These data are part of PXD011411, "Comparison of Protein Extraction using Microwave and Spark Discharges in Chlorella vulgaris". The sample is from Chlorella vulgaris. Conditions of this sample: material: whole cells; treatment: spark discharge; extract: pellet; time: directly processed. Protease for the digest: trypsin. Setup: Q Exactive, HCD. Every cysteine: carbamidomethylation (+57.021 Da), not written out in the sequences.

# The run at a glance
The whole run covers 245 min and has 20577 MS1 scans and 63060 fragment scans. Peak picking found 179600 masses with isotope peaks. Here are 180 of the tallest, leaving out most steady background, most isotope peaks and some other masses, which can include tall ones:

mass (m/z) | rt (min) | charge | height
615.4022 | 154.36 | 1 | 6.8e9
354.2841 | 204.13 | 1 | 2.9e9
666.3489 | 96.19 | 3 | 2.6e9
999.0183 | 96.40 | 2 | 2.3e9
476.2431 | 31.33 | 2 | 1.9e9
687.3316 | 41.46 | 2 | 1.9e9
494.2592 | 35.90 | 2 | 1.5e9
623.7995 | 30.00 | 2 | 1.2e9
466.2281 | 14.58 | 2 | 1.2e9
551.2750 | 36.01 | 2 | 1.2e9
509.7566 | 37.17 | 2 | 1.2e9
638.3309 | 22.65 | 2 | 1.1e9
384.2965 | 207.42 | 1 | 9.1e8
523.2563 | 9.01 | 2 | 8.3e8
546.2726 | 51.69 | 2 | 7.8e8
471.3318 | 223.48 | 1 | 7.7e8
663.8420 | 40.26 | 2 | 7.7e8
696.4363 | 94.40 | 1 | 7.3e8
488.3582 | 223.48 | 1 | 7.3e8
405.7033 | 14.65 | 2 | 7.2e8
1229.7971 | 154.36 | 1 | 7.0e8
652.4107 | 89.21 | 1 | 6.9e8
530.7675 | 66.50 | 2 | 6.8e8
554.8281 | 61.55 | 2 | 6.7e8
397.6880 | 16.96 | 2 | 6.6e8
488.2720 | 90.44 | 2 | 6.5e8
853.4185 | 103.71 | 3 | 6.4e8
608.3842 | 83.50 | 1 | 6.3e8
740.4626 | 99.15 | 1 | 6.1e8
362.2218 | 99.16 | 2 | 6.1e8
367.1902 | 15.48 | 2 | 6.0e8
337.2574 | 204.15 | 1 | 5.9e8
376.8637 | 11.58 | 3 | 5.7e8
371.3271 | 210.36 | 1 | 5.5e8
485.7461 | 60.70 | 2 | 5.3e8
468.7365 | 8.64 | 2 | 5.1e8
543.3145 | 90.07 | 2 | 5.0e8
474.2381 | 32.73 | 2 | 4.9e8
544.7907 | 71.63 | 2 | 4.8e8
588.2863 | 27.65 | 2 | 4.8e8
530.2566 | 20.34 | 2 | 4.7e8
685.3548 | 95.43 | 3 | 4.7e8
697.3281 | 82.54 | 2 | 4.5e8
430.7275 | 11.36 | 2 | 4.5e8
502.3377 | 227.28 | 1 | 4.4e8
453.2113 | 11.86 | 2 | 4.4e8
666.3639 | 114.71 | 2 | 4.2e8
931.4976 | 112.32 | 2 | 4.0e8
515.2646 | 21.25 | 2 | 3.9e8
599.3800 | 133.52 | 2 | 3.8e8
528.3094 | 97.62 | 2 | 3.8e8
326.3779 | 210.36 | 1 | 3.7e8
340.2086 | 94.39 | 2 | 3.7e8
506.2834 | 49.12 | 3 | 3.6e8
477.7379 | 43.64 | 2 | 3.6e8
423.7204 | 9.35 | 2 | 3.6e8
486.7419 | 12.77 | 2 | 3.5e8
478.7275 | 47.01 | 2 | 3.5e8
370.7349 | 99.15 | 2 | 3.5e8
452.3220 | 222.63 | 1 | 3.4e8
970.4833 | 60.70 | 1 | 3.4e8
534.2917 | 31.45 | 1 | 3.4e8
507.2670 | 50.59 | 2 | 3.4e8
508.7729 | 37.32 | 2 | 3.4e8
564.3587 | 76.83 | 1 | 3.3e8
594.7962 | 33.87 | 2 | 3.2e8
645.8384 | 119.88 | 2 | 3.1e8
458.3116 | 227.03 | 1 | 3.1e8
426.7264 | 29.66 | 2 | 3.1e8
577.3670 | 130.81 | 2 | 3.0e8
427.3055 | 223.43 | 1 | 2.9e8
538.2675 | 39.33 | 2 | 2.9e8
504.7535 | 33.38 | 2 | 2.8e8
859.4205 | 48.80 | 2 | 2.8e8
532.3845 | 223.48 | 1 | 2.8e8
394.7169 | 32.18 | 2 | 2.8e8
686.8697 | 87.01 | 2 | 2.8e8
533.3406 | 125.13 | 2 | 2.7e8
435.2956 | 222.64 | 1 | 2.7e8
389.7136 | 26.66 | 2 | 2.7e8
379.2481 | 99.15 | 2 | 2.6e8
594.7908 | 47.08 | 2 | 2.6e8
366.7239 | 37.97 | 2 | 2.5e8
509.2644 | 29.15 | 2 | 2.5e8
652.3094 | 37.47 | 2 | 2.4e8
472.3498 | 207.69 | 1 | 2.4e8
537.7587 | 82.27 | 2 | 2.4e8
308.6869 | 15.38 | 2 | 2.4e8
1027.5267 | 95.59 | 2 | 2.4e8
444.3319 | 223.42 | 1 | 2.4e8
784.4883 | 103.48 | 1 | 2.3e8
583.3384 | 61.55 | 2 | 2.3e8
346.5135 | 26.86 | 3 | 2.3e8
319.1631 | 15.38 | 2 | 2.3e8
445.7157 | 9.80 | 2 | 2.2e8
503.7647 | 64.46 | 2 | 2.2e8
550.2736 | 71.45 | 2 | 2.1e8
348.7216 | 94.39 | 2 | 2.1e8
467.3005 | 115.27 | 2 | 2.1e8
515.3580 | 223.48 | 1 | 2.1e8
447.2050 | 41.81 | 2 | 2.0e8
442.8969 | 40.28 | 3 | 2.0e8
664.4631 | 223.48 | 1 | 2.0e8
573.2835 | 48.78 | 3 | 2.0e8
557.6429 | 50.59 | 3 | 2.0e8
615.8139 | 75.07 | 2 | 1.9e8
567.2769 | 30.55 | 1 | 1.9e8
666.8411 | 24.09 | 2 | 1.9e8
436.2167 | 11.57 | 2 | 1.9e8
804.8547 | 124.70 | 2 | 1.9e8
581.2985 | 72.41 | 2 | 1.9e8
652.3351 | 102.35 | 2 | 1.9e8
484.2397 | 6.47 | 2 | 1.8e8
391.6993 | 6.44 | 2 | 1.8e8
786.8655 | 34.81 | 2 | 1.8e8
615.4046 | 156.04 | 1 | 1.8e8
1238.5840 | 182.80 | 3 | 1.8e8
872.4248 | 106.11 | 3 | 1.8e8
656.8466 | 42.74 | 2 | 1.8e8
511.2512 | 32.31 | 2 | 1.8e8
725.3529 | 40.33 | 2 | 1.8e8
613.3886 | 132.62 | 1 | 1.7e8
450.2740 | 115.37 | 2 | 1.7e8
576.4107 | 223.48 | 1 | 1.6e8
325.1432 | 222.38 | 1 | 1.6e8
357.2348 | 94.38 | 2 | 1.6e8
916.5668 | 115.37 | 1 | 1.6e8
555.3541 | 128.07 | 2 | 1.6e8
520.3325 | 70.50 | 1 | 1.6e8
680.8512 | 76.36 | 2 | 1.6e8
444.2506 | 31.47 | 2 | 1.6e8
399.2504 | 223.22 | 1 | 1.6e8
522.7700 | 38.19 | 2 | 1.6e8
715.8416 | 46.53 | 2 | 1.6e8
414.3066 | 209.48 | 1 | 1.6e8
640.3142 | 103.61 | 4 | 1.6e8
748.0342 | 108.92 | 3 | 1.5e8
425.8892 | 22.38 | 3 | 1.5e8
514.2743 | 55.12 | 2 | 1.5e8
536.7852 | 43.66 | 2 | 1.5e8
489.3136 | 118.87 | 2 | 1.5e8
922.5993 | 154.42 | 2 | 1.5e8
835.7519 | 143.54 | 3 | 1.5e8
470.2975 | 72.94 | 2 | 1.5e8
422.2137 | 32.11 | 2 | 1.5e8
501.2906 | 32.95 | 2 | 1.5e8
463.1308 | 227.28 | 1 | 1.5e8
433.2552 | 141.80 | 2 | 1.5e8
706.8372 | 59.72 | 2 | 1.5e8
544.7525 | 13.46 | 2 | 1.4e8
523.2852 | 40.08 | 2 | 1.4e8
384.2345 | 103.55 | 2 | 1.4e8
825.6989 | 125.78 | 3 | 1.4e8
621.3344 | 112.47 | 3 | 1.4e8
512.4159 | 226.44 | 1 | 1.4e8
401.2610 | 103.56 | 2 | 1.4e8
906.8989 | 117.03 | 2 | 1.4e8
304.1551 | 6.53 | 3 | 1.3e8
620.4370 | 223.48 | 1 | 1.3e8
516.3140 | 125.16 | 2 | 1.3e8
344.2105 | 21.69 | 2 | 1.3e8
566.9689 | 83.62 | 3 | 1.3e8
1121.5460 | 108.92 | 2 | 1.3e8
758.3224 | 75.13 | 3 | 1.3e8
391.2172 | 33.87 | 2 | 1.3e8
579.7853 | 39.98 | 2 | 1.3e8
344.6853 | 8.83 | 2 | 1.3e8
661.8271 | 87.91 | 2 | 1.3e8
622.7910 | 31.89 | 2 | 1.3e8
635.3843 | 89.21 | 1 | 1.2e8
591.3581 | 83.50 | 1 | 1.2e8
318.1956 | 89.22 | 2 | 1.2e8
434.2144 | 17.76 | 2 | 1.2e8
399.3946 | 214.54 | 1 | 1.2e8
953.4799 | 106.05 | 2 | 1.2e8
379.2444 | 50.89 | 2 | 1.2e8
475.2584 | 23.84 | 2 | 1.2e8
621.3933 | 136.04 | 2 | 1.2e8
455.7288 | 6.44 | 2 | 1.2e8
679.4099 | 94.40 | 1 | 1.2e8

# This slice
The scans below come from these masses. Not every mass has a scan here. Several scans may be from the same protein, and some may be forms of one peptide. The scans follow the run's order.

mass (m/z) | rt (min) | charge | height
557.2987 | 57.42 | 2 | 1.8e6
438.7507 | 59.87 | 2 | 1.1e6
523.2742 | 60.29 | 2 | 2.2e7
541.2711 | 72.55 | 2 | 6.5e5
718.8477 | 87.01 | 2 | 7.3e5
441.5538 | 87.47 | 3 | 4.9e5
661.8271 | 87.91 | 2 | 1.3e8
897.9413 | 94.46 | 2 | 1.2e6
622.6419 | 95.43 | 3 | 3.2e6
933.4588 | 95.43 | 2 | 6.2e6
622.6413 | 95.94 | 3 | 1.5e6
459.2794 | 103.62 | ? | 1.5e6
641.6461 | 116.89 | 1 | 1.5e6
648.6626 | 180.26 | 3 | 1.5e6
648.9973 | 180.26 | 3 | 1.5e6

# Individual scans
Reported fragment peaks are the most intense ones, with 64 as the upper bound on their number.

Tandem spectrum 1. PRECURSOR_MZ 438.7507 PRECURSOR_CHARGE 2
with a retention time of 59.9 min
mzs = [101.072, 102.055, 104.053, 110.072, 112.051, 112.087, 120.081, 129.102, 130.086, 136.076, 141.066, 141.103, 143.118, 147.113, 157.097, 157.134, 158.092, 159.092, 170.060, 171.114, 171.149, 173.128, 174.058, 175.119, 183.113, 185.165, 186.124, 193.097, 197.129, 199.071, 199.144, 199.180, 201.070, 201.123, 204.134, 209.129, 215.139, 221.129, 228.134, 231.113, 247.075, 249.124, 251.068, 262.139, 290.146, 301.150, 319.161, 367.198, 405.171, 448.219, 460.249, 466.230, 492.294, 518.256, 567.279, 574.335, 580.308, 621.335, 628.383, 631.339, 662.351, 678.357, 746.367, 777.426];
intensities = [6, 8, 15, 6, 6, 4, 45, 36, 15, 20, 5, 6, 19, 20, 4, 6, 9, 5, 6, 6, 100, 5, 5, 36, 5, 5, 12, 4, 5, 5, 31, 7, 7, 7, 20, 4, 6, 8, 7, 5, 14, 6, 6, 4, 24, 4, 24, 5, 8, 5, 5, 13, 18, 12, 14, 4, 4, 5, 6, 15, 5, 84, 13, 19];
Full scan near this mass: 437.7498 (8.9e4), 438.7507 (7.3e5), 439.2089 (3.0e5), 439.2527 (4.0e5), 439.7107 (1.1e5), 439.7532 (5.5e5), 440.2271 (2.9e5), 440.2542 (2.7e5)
Ion assignments: a2 at 171.149; y6 at 678.357; immonium F at 120.081; y1 at 175.119; int. VG-CO at 129.102; b2 at 199.144; y7 at 777.426; int. GL-CO at 143.118; y4 at 492.294; y1-NH3 at 158.092; immonium E at 102.055; int. GL at 171.114; y5 at 621.335; b4-H2O at 367.198; immonium R-NH3 at 112.087; int. VG at 157.097
Putative IDs:
1. VVGEFGLR - high

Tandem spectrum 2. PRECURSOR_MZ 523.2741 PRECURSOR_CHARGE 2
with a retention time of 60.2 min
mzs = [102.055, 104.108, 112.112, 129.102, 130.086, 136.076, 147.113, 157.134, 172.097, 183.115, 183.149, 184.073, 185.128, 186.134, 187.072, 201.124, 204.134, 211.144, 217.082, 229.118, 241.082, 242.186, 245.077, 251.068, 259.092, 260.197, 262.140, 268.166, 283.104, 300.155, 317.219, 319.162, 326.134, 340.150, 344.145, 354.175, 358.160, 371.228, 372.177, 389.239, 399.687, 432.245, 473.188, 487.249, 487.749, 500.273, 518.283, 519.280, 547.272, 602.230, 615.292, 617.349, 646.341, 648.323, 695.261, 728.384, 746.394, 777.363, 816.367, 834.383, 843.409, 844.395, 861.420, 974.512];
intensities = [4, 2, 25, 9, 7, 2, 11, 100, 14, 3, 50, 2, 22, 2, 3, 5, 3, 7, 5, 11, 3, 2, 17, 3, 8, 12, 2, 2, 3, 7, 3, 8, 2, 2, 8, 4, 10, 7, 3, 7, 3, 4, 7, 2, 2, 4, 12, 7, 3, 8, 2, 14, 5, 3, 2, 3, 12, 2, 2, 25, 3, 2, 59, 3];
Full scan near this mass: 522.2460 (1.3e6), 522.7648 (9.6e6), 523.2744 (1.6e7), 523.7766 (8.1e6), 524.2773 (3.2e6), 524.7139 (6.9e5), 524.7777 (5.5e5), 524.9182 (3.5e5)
Ion assignments: a2 at 157.134; y7 at 861.420; b2 at 185.128; int. DE at 245.077; y5 at 617.349; y4 at 518.283; y2 at 260.197; y6 at 746.394; y1 at 147.113; int. LD at 229.118; int. LDE at 358.160; y1-H2O at 129.102; int. DEV at 344.145; int. EE at 259.092; y1-NH3 at 130.086; b3 at 300.155; int. DEVE at 473.188; y3-H2O at 371.228; y3 at 389.239; int. DE-CO at 217.082; int. LD-CO at 201.124; immonium E at 102.055; y4-H2O at 500.273; y7-H2O at 843.409; y8 at 974.512; y6-H2O at 728.384; int. EEL at 372.177; int. EE-H2O at 241.082; b2 13C at 186.134; int. DEV-H2O at 326.134; int. LDE-H2O at 340.150; y2-H2O at 242.186; y7-NH3 at 844.395
Putative IDs:
1. ALDEVEELK - high

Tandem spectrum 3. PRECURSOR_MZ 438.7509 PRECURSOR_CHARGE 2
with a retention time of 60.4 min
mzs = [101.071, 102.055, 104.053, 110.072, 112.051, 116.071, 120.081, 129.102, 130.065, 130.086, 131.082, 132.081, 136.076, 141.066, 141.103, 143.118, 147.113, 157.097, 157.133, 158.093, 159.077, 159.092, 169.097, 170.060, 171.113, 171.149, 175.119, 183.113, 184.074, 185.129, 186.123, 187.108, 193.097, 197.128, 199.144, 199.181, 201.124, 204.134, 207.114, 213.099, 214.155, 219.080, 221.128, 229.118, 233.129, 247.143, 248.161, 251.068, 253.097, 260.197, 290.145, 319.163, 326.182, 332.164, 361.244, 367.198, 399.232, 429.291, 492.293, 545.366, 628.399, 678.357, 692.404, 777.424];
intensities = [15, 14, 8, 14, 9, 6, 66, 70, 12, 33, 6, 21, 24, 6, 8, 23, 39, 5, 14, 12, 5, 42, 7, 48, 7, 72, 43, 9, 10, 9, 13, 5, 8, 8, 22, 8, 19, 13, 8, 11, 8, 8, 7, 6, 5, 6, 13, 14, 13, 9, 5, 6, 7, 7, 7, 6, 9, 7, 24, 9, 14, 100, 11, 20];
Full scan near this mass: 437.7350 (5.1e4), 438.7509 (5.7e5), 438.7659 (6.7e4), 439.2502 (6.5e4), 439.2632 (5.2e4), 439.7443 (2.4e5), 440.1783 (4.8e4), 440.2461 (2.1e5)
The same precursor as scan 1. Recurring here: scan 1's b2, y1, y4, y6 and y7.
Ion assignments: y6 at 678.357; a2 at 171.149; immonium F at 120.081; y1 at 175.119; y4 at 492.293; b2 at 199.144; y7 at 777.424; immonium E at 102.055; y1-NH3 at 158.093; b4-H2O at 367.198
Putative IDs:
1. VVGEFGLR - fairly high

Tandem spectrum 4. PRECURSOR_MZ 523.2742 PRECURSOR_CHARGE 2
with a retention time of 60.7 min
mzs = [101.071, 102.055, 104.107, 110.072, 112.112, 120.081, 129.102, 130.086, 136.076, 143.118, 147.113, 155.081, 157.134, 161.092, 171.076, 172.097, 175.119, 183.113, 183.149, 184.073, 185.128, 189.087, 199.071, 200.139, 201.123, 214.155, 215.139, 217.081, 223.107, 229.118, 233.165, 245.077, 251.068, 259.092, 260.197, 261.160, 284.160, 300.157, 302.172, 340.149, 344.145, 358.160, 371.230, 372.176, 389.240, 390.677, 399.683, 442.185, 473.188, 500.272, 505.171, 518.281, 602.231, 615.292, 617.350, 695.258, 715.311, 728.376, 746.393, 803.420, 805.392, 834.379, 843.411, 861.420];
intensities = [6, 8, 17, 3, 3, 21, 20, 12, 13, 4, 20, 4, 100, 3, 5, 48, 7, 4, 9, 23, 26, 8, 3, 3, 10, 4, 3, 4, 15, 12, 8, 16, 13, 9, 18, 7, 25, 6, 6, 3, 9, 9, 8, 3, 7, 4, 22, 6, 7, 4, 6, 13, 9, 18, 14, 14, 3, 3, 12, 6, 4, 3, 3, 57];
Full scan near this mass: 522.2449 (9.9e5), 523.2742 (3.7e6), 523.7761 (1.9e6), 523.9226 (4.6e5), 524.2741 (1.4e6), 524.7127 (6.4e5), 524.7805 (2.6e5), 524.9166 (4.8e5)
Same precursor as scan 2. Recurring here: that scan's b3, y1, y2, y3, y4, y5, y6 and y7.
Ion assignments: a2 at 157.134; y7 at 861.420; b2 at 185.128; y1-H2O at 129.102; y1 at 147.113; y2 at 260.197; y5 at 617.350; y4 at 518.281; y1-NH3 at 130.086; y6 at 746.393; int. LDE at 358.160; int. DEV at 344.145; y3-H2O at 371.230; immonium E at 102.055; y3 at 389.240; int. DEVE at 473.188; b3 at 300.157; y4-H2O at 500.272; y6-H2O at 728.376; int. EEL at 372.176; int. LDE-H2O at 340.149; y7-H2O at 843.411
Putative IDs:
1. ALDEVEELK - high

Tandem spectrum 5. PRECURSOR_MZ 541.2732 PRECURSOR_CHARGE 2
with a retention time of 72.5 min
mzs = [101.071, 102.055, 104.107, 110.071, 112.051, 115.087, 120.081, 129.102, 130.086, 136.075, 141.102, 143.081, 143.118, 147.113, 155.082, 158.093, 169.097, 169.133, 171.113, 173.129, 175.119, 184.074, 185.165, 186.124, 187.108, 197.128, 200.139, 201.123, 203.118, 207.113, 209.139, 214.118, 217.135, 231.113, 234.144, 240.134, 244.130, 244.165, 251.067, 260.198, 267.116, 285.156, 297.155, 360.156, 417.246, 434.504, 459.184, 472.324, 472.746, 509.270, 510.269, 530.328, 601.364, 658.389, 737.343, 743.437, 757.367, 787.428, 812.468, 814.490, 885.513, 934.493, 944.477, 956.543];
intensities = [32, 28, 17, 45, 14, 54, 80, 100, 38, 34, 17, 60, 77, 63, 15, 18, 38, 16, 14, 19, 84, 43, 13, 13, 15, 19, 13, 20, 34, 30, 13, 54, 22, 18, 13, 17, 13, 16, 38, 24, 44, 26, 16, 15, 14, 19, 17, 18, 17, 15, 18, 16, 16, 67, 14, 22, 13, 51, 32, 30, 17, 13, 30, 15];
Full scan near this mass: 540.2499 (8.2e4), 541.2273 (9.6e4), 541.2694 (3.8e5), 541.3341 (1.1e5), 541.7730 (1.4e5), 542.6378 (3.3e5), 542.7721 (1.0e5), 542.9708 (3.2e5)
Ion assignments: y1 at 175.119; immonium F at 120.081; y6 at 658.389; y7 at 787.428; a2 at 267.116; immonium E at 102.055; y1-NH3 at 158.093; b2-CH4SO at 231.113; y4 at 472.324; y5 at 601.364; precursor-CH4SO 2+ at 509.270; b3-CH4SO at 360.156; y8 at 934.493
Putative IDs:
1. M(+15.99)FEGEALLR - high

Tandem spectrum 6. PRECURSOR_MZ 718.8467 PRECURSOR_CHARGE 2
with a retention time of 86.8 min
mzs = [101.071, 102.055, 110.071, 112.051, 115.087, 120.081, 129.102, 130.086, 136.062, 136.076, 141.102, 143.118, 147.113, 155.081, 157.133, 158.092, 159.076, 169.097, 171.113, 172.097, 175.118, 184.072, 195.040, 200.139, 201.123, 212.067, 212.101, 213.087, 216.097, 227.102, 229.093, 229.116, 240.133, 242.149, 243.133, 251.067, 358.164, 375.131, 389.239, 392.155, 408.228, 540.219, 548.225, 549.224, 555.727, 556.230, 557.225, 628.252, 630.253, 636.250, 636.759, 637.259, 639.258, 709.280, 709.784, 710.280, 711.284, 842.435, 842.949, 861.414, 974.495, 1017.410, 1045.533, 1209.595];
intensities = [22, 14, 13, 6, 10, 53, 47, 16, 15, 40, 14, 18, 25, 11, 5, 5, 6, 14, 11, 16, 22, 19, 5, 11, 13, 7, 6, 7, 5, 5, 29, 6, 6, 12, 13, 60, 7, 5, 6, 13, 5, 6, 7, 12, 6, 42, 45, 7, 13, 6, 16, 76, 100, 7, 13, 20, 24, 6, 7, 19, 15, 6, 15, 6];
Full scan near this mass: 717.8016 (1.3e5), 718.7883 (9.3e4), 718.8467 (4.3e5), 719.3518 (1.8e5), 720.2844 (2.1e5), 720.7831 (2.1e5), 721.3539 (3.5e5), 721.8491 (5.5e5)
Compared with scan 4, this peptide measures about 391.15 Da heavier. Shared peaks include that scan's y1, y3 and y7.
Ion assignments: y1-H2O at 129.102; immonium Y at 136.076; b2 at 229.093; y1 at 147.113; y7 at 861.414; y1-NH3 at 130.086; y8 at 974.495; y9 at 1045.533; immonium E at 102.055; b3 at 392.155; b2-NH3 at 212.067; y3 at 389.239; b3-NH3 at 375.131
Putative IDs:
1. NNYALDEVEELK - high

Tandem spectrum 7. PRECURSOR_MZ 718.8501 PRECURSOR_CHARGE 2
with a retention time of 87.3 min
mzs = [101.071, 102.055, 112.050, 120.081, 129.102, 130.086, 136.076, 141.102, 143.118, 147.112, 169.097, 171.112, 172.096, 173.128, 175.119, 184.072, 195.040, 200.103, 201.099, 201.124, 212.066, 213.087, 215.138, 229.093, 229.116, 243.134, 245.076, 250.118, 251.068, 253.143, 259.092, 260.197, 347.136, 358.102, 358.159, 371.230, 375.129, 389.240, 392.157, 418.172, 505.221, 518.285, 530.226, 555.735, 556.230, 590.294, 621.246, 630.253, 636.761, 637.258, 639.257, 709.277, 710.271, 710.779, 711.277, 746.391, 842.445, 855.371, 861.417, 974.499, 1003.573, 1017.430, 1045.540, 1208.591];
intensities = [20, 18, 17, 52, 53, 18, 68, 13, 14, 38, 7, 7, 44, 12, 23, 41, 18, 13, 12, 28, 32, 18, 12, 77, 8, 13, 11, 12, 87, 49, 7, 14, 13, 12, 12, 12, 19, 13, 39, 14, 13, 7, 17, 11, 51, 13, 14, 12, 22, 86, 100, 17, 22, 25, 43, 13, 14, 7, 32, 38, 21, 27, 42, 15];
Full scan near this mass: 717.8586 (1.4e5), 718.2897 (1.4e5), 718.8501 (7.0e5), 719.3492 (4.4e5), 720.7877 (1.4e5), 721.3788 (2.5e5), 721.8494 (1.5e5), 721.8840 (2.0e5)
The same precursor as scan 6. Shared peaks include scan 6's b2, b3, y1, y3, y7, y8 and y9.
Ion assignments: b2 at 229.093; immonium Y at 136.076; y1-H2O at 129.102; y9 at 1045.540; b3 at 392.157; y8 at 974.499; y1 at 147.112; b2-NH3 at 212.066; y7 at 861.417; b3-NH3 at 375.129; immonium E at 102.055; y1-NH3 at 130.086; y10 at 1208.591; y2 at 260.197; y3 at 389.240; y6 at 746.391; y3-H2O at 371.230; int. LDE at 358.159; a2 at 201.099; y4 at 518.285
Putative IDs:
1. NNYALDEVEELK - high

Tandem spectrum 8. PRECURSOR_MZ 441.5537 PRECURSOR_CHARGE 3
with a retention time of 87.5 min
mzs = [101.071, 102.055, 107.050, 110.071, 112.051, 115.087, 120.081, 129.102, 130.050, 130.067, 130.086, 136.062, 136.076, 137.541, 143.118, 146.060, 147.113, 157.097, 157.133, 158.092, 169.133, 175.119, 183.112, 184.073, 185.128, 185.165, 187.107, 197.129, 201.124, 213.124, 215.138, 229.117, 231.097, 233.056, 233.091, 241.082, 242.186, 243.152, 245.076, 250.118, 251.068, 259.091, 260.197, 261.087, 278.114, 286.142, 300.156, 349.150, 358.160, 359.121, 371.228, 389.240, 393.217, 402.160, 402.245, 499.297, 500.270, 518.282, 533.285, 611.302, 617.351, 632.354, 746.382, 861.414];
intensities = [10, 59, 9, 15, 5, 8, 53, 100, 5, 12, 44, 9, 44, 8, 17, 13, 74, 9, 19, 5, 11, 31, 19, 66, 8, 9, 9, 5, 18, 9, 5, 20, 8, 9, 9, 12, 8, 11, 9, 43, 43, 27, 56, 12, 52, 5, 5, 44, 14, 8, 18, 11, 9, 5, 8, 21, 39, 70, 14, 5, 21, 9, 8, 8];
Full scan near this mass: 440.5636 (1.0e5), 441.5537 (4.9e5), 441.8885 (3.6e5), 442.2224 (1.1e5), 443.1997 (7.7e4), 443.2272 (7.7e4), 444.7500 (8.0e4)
Relative to scan 6, the neutral mass is about 114.04 Da lighter. Shared peaks include scan 6's y1, y3 and y7. Shifted by that mass: scan 6's b3 to 278.114 (b2 here).
Ion assignments: y1-H2O at 129.102; y1 at 147.113; y4 at 518.282; immonium E at 102.055; y2 at 260.197; b2 at 278.114; immonium Y at 136.076; b3 at 349.150; y1-NH3 at 130.086; a2 at 250.118; y4-H2O at 500.270; int. EE at 259.091; y5 at 617.351; int. LD at 229.117; int. AL-CO at 157.133; int. LD-CO at 201.124; y3-H2O at 371.228; int. LDE at 358.160; int. EE-H2O at 241.082; b2-NH3 at 261.087; y3 at 389.240; int. DE at 245.076; y2-H2O at 242.186; y7 at 861.414; int. EE-CO at 231.097; int. AL at 185.128; int. ALD at 300.156
Putative IDs:
1. NYALDEVEELK - high

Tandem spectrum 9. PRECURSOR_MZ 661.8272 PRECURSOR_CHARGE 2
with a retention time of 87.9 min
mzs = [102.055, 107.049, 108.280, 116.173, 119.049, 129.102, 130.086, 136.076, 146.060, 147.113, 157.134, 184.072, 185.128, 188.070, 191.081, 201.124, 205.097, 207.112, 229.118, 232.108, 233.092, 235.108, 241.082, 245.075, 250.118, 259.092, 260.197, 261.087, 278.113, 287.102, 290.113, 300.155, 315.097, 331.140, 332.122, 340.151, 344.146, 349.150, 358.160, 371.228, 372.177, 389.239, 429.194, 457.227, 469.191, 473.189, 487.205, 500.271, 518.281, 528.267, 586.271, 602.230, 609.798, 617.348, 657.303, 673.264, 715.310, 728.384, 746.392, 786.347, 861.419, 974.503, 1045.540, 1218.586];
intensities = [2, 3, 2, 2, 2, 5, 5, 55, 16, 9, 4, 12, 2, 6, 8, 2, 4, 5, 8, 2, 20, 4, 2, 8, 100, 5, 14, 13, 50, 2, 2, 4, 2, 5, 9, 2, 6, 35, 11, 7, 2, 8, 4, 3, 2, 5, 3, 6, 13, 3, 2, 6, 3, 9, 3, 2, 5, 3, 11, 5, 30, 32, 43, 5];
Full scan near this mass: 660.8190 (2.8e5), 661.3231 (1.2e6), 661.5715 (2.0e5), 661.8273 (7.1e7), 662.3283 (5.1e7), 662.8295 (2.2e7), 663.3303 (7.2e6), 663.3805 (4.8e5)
Same neutral mass as scan 8, at another charge and at about the same time. The peaks in common include that scan's b2, b3, y1, y2, y3, y4, y5 and y7.
Ion assignments: a2 at 250.118; immonium Y at 136.076; b2 at 278.113; y9 at 1045.540; b3 at 349.150; y8 at 974.503; y7 at 861.419; y2 at 260.197; b2-NH3 at 261.087; y4 at 518.281; int. LDE at 358.160; y6 at 746.392; b3-NH3 at 332.122; y1 at 147.113; y5 at 617.348; int. LD at 229.118; int. DE at 245.075; y3 at 389.239; y3-H2O at 371.228; int. DEV at 344.146; y4-H2O at 500.271; int. EE at 259.092; y1-H2O at 129.102; b3-H2O at 331.140; y1-NH3 at 130.086; int. YA-CO at 207.112; int. DEVE at 473.189; int. YA at 235.108; int. AL-CO at 157.134; int. ALD at 300.155; y6-H2O at 728.384; int. EVEE at 487.205; int. LDEV at 457.227; int. EEL at 372.177; immonium E at 102.055; int. LD-CO at 201.124; int. AL at 185.128; int. LDE-H2O at 340.151; int. EE-H2O at 241.082
Putative IDs:
1. NYALDEVEELK - high

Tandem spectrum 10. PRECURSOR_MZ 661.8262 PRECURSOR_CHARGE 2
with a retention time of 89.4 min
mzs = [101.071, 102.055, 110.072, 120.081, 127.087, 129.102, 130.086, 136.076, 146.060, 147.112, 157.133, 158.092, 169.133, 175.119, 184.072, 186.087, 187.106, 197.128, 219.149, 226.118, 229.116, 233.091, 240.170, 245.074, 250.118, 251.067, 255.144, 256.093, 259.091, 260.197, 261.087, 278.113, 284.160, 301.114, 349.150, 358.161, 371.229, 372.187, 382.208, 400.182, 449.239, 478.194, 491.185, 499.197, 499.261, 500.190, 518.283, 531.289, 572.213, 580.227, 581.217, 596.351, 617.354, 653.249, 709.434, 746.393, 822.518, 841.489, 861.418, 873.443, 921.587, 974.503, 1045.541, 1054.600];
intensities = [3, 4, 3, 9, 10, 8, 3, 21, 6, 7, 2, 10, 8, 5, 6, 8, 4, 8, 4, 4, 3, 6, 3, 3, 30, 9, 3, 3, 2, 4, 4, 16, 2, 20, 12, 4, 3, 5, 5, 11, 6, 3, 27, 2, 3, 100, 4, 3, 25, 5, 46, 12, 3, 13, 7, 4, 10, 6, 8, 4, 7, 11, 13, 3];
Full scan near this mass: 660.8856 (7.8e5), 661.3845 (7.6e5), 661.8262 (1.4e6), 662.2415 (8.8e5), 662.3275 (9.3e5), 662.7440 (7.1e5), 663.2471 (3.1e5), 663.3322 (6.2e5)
Same neutral mass as scan 8, at another charge, but 2 min later. Recurring here: that scan's b2, b3, y1, y2, y4, y5 and y7.
Ion assignments: a2 at 250.118; immonium Y at 136.076; b2 at 278.113; y9 at 1045.541; b3 at 349.150; y8 at 974.503; y7 at 861.418; y1-H2O at 129.102; y1 at 147.112; b2-NH3 at 261.087; int. LDE at 358.161; immonium E at 102.055; y2 at 260.197; y6 at 746.393; y4 at 518.283; y1-NH3 at 130.086; y5 at 617.354; y3-H2O at 371.229
Putative IDs:
1. NYALDEVEELK - high

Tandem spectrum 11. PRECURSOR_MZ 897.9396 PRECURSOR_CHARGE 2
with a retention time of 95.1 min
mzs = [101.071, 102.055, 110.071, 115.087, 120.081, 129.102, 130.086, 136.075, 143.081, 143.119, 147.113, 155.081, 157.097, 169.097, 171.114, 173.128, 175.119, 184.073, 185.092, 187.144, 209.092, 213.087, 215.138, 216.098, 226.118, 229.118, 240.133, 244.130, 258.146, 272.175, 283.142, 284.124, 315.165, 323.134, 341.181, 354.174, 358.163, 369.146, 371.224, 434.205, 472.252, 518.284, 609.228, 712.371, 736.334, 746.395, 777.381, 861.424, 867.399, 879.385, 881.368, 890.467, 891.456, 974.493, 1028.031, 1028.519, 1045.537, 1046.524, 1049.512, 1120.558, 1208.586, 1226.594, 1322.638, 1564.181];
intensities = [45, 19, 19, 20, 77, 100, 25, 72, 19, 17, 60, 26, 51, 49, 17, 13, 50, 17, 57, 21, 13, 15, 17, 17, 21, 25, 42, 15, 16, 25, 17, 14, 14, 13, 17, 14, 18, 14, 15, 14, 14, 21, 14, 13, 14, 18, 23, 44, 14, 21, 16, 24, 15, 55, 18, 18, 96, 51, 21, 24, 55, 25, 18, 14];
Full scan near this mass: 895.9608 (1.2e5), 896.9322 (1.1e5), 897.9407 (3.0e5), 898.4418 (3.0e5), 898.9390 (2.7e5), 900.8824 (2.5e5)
Against scan 7, the neutral mass is about 358.18 Da heavier. The peaks in common include that scan's y1, y4, y6, y7, y8, y9 and y10.
Ion assignments: a2 at 129.102; y9 at 1045.537; immonium Y at 136.075; y1 at 147.113; y10 at 1208.586; y8 at 974.493; b2 at 157.097; y7 at 861.424; b3-H2O at 240.133; int. LD at 229.118; y1-NH3 at 130.086; y4 at 518.284; immonium E at 102.055; y6 at 746.395; y9-NH3 at 1028.519; int. LDE at 358.163; y11 at 1322.638; b4-H2O at 341.181; int. TN at 216.098; b3 at 258.146; y3-H2O at 371.224
Putative IDs:
1. GVTTNNYALDEVEELK - high

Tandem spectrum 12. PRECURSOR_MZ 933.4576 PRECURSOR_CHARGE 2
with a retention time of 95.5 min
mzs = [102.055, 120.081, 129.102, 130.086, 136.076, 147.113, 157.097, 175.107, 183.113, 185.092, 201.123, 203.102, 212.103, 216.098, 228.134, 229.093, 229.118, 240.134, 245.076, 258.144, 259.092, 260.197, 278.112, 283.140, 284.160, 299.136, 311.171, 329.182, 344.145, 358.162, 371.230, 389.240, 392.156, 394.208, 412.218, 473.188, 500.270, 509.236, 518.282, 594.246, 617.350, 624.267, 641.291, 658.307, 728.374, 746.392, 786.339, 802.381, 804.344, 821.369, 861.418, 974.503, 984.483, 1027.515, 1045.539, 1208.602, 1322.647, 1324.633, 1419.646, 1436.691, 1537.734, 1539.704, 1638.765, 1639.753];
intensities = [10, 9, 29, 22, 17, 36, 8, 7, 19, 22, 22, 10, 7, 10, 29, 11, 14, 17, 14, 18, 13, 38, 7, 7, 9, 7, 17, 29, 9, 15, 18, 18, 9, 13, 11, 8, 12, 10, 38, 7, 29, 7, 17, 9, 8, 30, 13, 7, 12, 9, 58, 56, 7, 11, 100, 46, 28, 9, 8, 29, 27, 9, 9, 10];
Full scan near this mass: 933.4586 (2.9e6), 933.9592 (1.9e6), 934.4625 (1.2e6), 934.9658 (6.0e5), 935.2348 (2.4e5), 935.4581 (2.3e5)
Relative to scan 11, this peptide measures about 71.04 Da heavier. Recurring here: scan 11's y1, y4, y6, y7, y8, y9, y10 and y11. Moved by the same mass: scan 11's b2 to 228.134 (b3 here), b3 to 329.182 (b4 here).
Ion assignments: y9 at 1045.539; y7 at 861.418; y8 at 974.503; y10 at 1208.602; y2 at 260.197; y4 at 518.282; y1 at 147.113; y6 at 746.392; y1-H2O at 129.102; y5 at 617.350; y12 at 1436.691; b3 at 228.134; b4 at 329.182; y11 at 1322.647; y13 at 1537.734; int. VT at 201.123; int. TT-H2O at 185.092; y1-NH3 at 130.086; int. VT-H2O at 183.113; y3 at 389.240; y3-H2O at 371.230; int. GVT at 258.144; int. GVT-H2O at 240.134; b4-H2O at 311.171; b7-NH3 at 641.291; immonium Y at 136.076; int. LDE at 358.162; int. LD at 229.118; int. DE at 245.076; int. EE at 259.092; b8-NH3 at 804.344; y4-H2O at 500.270; int. NN at 229.093; b5-H2O at 412.218; int. TN at 216.098; immonium E at 102.055; int. TT at 203.102; int. NNY at 392.156; int. DEV at 344.145; y6-H2O at 728.374; int. DEVE at 473.188; int. GV at 157.097; int. TT-CO at 175.107; int. NY at 278.112
Putative IDs:
1. AGVTTNNYALDEVEELK - high

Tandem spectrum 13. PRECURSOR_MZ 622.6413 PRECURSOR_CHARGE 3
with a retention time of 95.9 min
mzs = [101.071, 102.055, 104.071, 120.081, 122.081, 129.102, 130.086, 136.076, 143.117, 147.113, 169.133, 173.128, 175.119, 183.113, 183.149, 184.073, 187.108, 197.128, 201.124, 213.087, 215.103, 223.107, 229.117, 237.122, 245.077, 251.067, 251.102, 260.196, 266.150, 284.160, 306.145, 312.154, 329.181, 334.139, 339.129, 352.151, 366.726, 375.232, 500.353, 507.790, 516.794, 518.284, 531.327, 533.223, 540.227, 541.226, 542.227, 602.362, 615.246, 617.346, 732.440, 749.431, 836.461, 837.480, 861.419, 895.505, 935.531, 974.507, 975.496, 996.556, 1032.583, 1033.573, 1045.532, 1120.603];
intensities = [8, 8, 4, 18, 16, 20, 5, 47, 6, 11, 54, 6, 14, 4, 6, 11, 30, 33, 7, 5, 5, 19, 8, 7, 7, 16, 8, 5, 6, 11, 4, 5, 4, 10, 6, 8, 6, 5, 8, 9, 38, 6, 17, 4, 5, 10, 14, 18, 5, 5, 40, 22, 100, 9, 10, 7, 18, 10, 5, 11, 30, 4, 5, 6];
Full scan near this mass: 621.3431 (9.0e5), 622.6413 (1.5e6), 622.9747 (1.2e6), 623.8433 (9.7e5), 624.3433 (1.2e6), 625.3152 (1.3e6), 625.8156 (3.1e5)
Same neutral mass as scan 12, in a different charge state and at about the same time. The peaks in common include that scan's b4, y1, y2, y4, y5, y7, y8 and y9.
Ion assignments: immonium Y at 136.076; y1-H2O at 129.102; y1 at 147.113; y7 at 861.419; y8 at 974.507; immonium E at 102.055; a2 at 101.071; y4 at 518.284; y5 at 617.346; y1-NH3 at 130.086; y9 at 1045.532; y2 at 260.196; b4 at 329.181
Putative IDs:
1. AGVTTNNYALDEVEELK - fairly high

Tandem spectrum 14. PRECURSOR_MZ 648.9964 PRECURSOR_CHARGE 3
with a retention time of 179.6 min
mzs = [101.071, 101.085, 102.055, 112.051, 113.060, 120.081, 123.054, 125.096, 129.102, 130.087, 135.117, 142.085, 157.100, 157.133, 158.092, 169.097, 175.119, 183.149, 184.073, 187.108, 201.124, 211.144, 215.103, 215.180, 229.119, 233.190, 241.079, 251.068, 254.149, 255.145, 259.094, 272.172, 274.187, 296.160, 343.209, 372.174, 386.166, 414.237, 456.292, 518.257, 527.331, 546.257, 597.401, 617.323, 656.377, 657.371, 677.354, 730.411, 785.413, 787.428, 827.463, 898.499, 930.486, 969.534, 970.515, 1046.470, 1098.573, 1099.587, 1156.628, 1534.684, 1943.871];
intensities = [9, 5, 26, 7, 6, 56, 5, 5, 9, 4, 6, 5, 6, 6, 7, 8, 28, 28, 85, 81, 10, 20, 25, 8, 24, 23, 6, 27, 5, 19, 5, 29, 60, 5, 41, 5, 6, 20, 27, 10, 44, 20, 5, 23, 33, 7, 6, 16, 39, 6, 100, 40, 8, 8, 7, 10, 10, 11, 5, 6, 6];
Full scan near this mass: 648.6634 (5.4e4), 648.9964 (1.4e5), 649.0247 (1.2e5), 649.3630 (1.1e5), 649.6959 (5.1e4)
Ion assignments: a2 at 187.108; immonium F at 120.081; y5 at 527.331; y3 at 343.209; y8 at 898.499; y7 at 785.413; y6 at 656.377; y2 at 272.172; y1 at 175.119; y4 at 456.292; immonium E at 102.055; b2 at 215.103; int. VE at 229.119; y2-NH3 at 255.145; y10 at 1098.573; int. VE-CO at 201.124; b10 at 1046.470; immonium Q at 101.071; int. AP at 169.097; y9 at 969.534; y1-NH3 at 158.092; int. EGAQ at 386.166; int. LEE at 372.174; int. EE at 259.094
Putative IDs:
1. DVEGAQFVEALEEALAPR picked at isotope +1 - high

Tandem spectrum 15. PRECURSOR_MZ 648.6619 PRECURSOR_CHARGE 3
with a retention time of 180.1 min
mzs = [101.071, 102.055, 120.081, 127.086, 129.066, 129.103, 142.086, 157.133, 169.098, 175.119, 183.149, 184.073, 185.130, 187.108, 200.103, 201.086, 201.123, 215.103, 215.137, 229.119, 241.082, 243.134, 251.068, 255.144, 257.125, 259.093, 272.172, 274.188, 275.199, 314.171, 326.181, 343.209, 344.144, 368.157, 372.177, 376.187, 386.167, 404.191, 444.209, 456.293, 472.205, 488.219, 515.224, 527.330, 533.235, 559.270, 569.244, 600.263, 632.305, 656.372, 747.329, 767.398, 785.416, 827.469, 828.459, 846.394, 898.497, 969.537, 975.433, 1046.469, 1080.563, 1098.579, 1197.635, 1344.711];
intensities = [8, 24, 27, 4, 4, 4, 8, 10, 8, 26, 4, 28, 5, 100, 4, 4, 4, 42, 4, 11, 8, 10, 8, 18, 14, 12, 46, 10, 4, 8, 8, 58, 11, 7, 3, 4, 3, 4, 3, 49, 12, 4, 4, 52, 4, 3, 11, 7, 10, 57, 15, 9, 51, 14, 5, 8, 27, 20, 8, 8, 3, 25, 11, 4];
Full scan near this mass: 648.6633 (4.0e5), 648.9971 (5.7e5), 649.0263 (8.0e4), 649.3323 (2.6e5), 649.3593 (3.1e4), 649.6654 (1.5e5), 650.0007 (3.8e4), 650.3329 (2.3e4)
Ion assignments: a2 at 187.108; y3 at 343.209; y6 at 656.372; y5 at 527.330; y7 at 785.416; y4 at 456.293; y2 at 272.172; b2 at 215.103; y8 at 898.497; immonium F at 120.081; y1 at 175.119; y10 at 1098.579; immonium E at 102.055; y9 at 969.537; y2-NH3 at 255.144; b7 at 747.329; int. GAQ at 257.125; int. EE at 259.093; b5 at 472.205; b3 at 344.144; int. VE at 229.119; y11 at 1197.635; int. LE at 243.134; int. AL-CO at 157.133; y7-H2O at 767.398; immonium Q at 101.071; b9 at 975.433; int. EE-H2O at 241.082; b10 at 1046.469; int. AP at 169.098; int. EAL at 314.171; y3-NH3 at 326.181; b8 at 846.394; b6 at 600.263; int. AL at 185.130; int. AQ at 200.103; int. EA at 201.086; int. FVE at 376.187; y12 at 1344.711; int. VE-CO at 201.123; int. LE-CO at 215.137; int. GAQF at 404.191; int. GA at 129.066; int. LEE at 372.177; int. EGAQ at 386.167; y10-H2O at 1080.563; a5 at 444.209
Putative IDs:
1. DVEGAQFVEALEEALAPR - high

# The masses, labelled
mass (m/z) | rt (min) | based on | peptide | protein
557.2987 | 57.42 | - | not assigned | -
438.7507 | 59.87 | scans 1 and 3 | VVGEFGLR | 40S ribosomal protein S9 (A0A9D4Z2H0)
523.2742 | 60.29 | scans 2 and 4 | ALDEVEELK | Photosystem I reaction center subunit IV (A0A9D4TRA9)
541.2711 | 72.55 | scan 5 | M(+15.99)FEGEALLR | 40S ribosomal protein S9 (A0A9D4Z2H0)
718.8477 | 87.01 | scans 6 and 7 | NNYALDEVEELK | Photosystem I reaction center subunit IV (A0A9D4TRA9)
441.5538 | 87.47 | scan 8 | NYALDEVEELK | Photosystem I reaction center subunit IV (A0A9D4TRA9)
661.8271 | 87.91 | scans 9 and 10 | NYALDEVEELK | Photosystem I reaction center subunit IV (A0A9D4TRA9)
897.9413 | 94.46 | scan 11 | GVTTNNYALDEVEELK | Photosystem I reaction center subunit IV (A0A9D4TRA9)
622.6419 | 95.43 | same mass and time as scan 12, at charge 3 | AGVTTNNYALDEVEELK | Photosystem I reaction center subunit IV (A0A9D4TRA9)
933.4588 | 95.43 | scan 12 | AGVTTNNYALDEVEELK | Photosystem I reaction center subunit IV (A0A9D4TRA9)
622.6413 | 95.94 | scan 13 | AGVTTNNYALDEVEELK | Photosystem I reaction center subunit IV (A0A9D4TRA9)
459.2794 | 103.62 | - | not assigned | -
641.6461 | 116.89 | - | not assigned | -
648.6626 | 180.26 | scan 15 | DVEGAQFVEALEEALAPR | Chalcone-flavonone isomerase family protein (A0A9D4TFE6)
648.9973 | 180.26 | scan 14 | DVEGAQFVEALEEALAPR picked at isotope +1 | Chalcone-flavonone isomerase family protein (A0A9D4TFE6)

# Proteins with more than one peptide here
- Scans 1, 3 and 5: 2 peptides of 40S ribosomal protein S9 (D9Q98_001251, A0A9D4Z2H0). These scans cover residues 32-39 and 72-80 of its 192 residues.
- Scans 2, 4, 6, 7, 8, 9, 10, 11, 12 and 13: 5 peptides of Photosystem I reaction center subunit IV (D9Q98_003953, A0A9D4TRA9). These scans cover residues 82-98 of its 98 residues.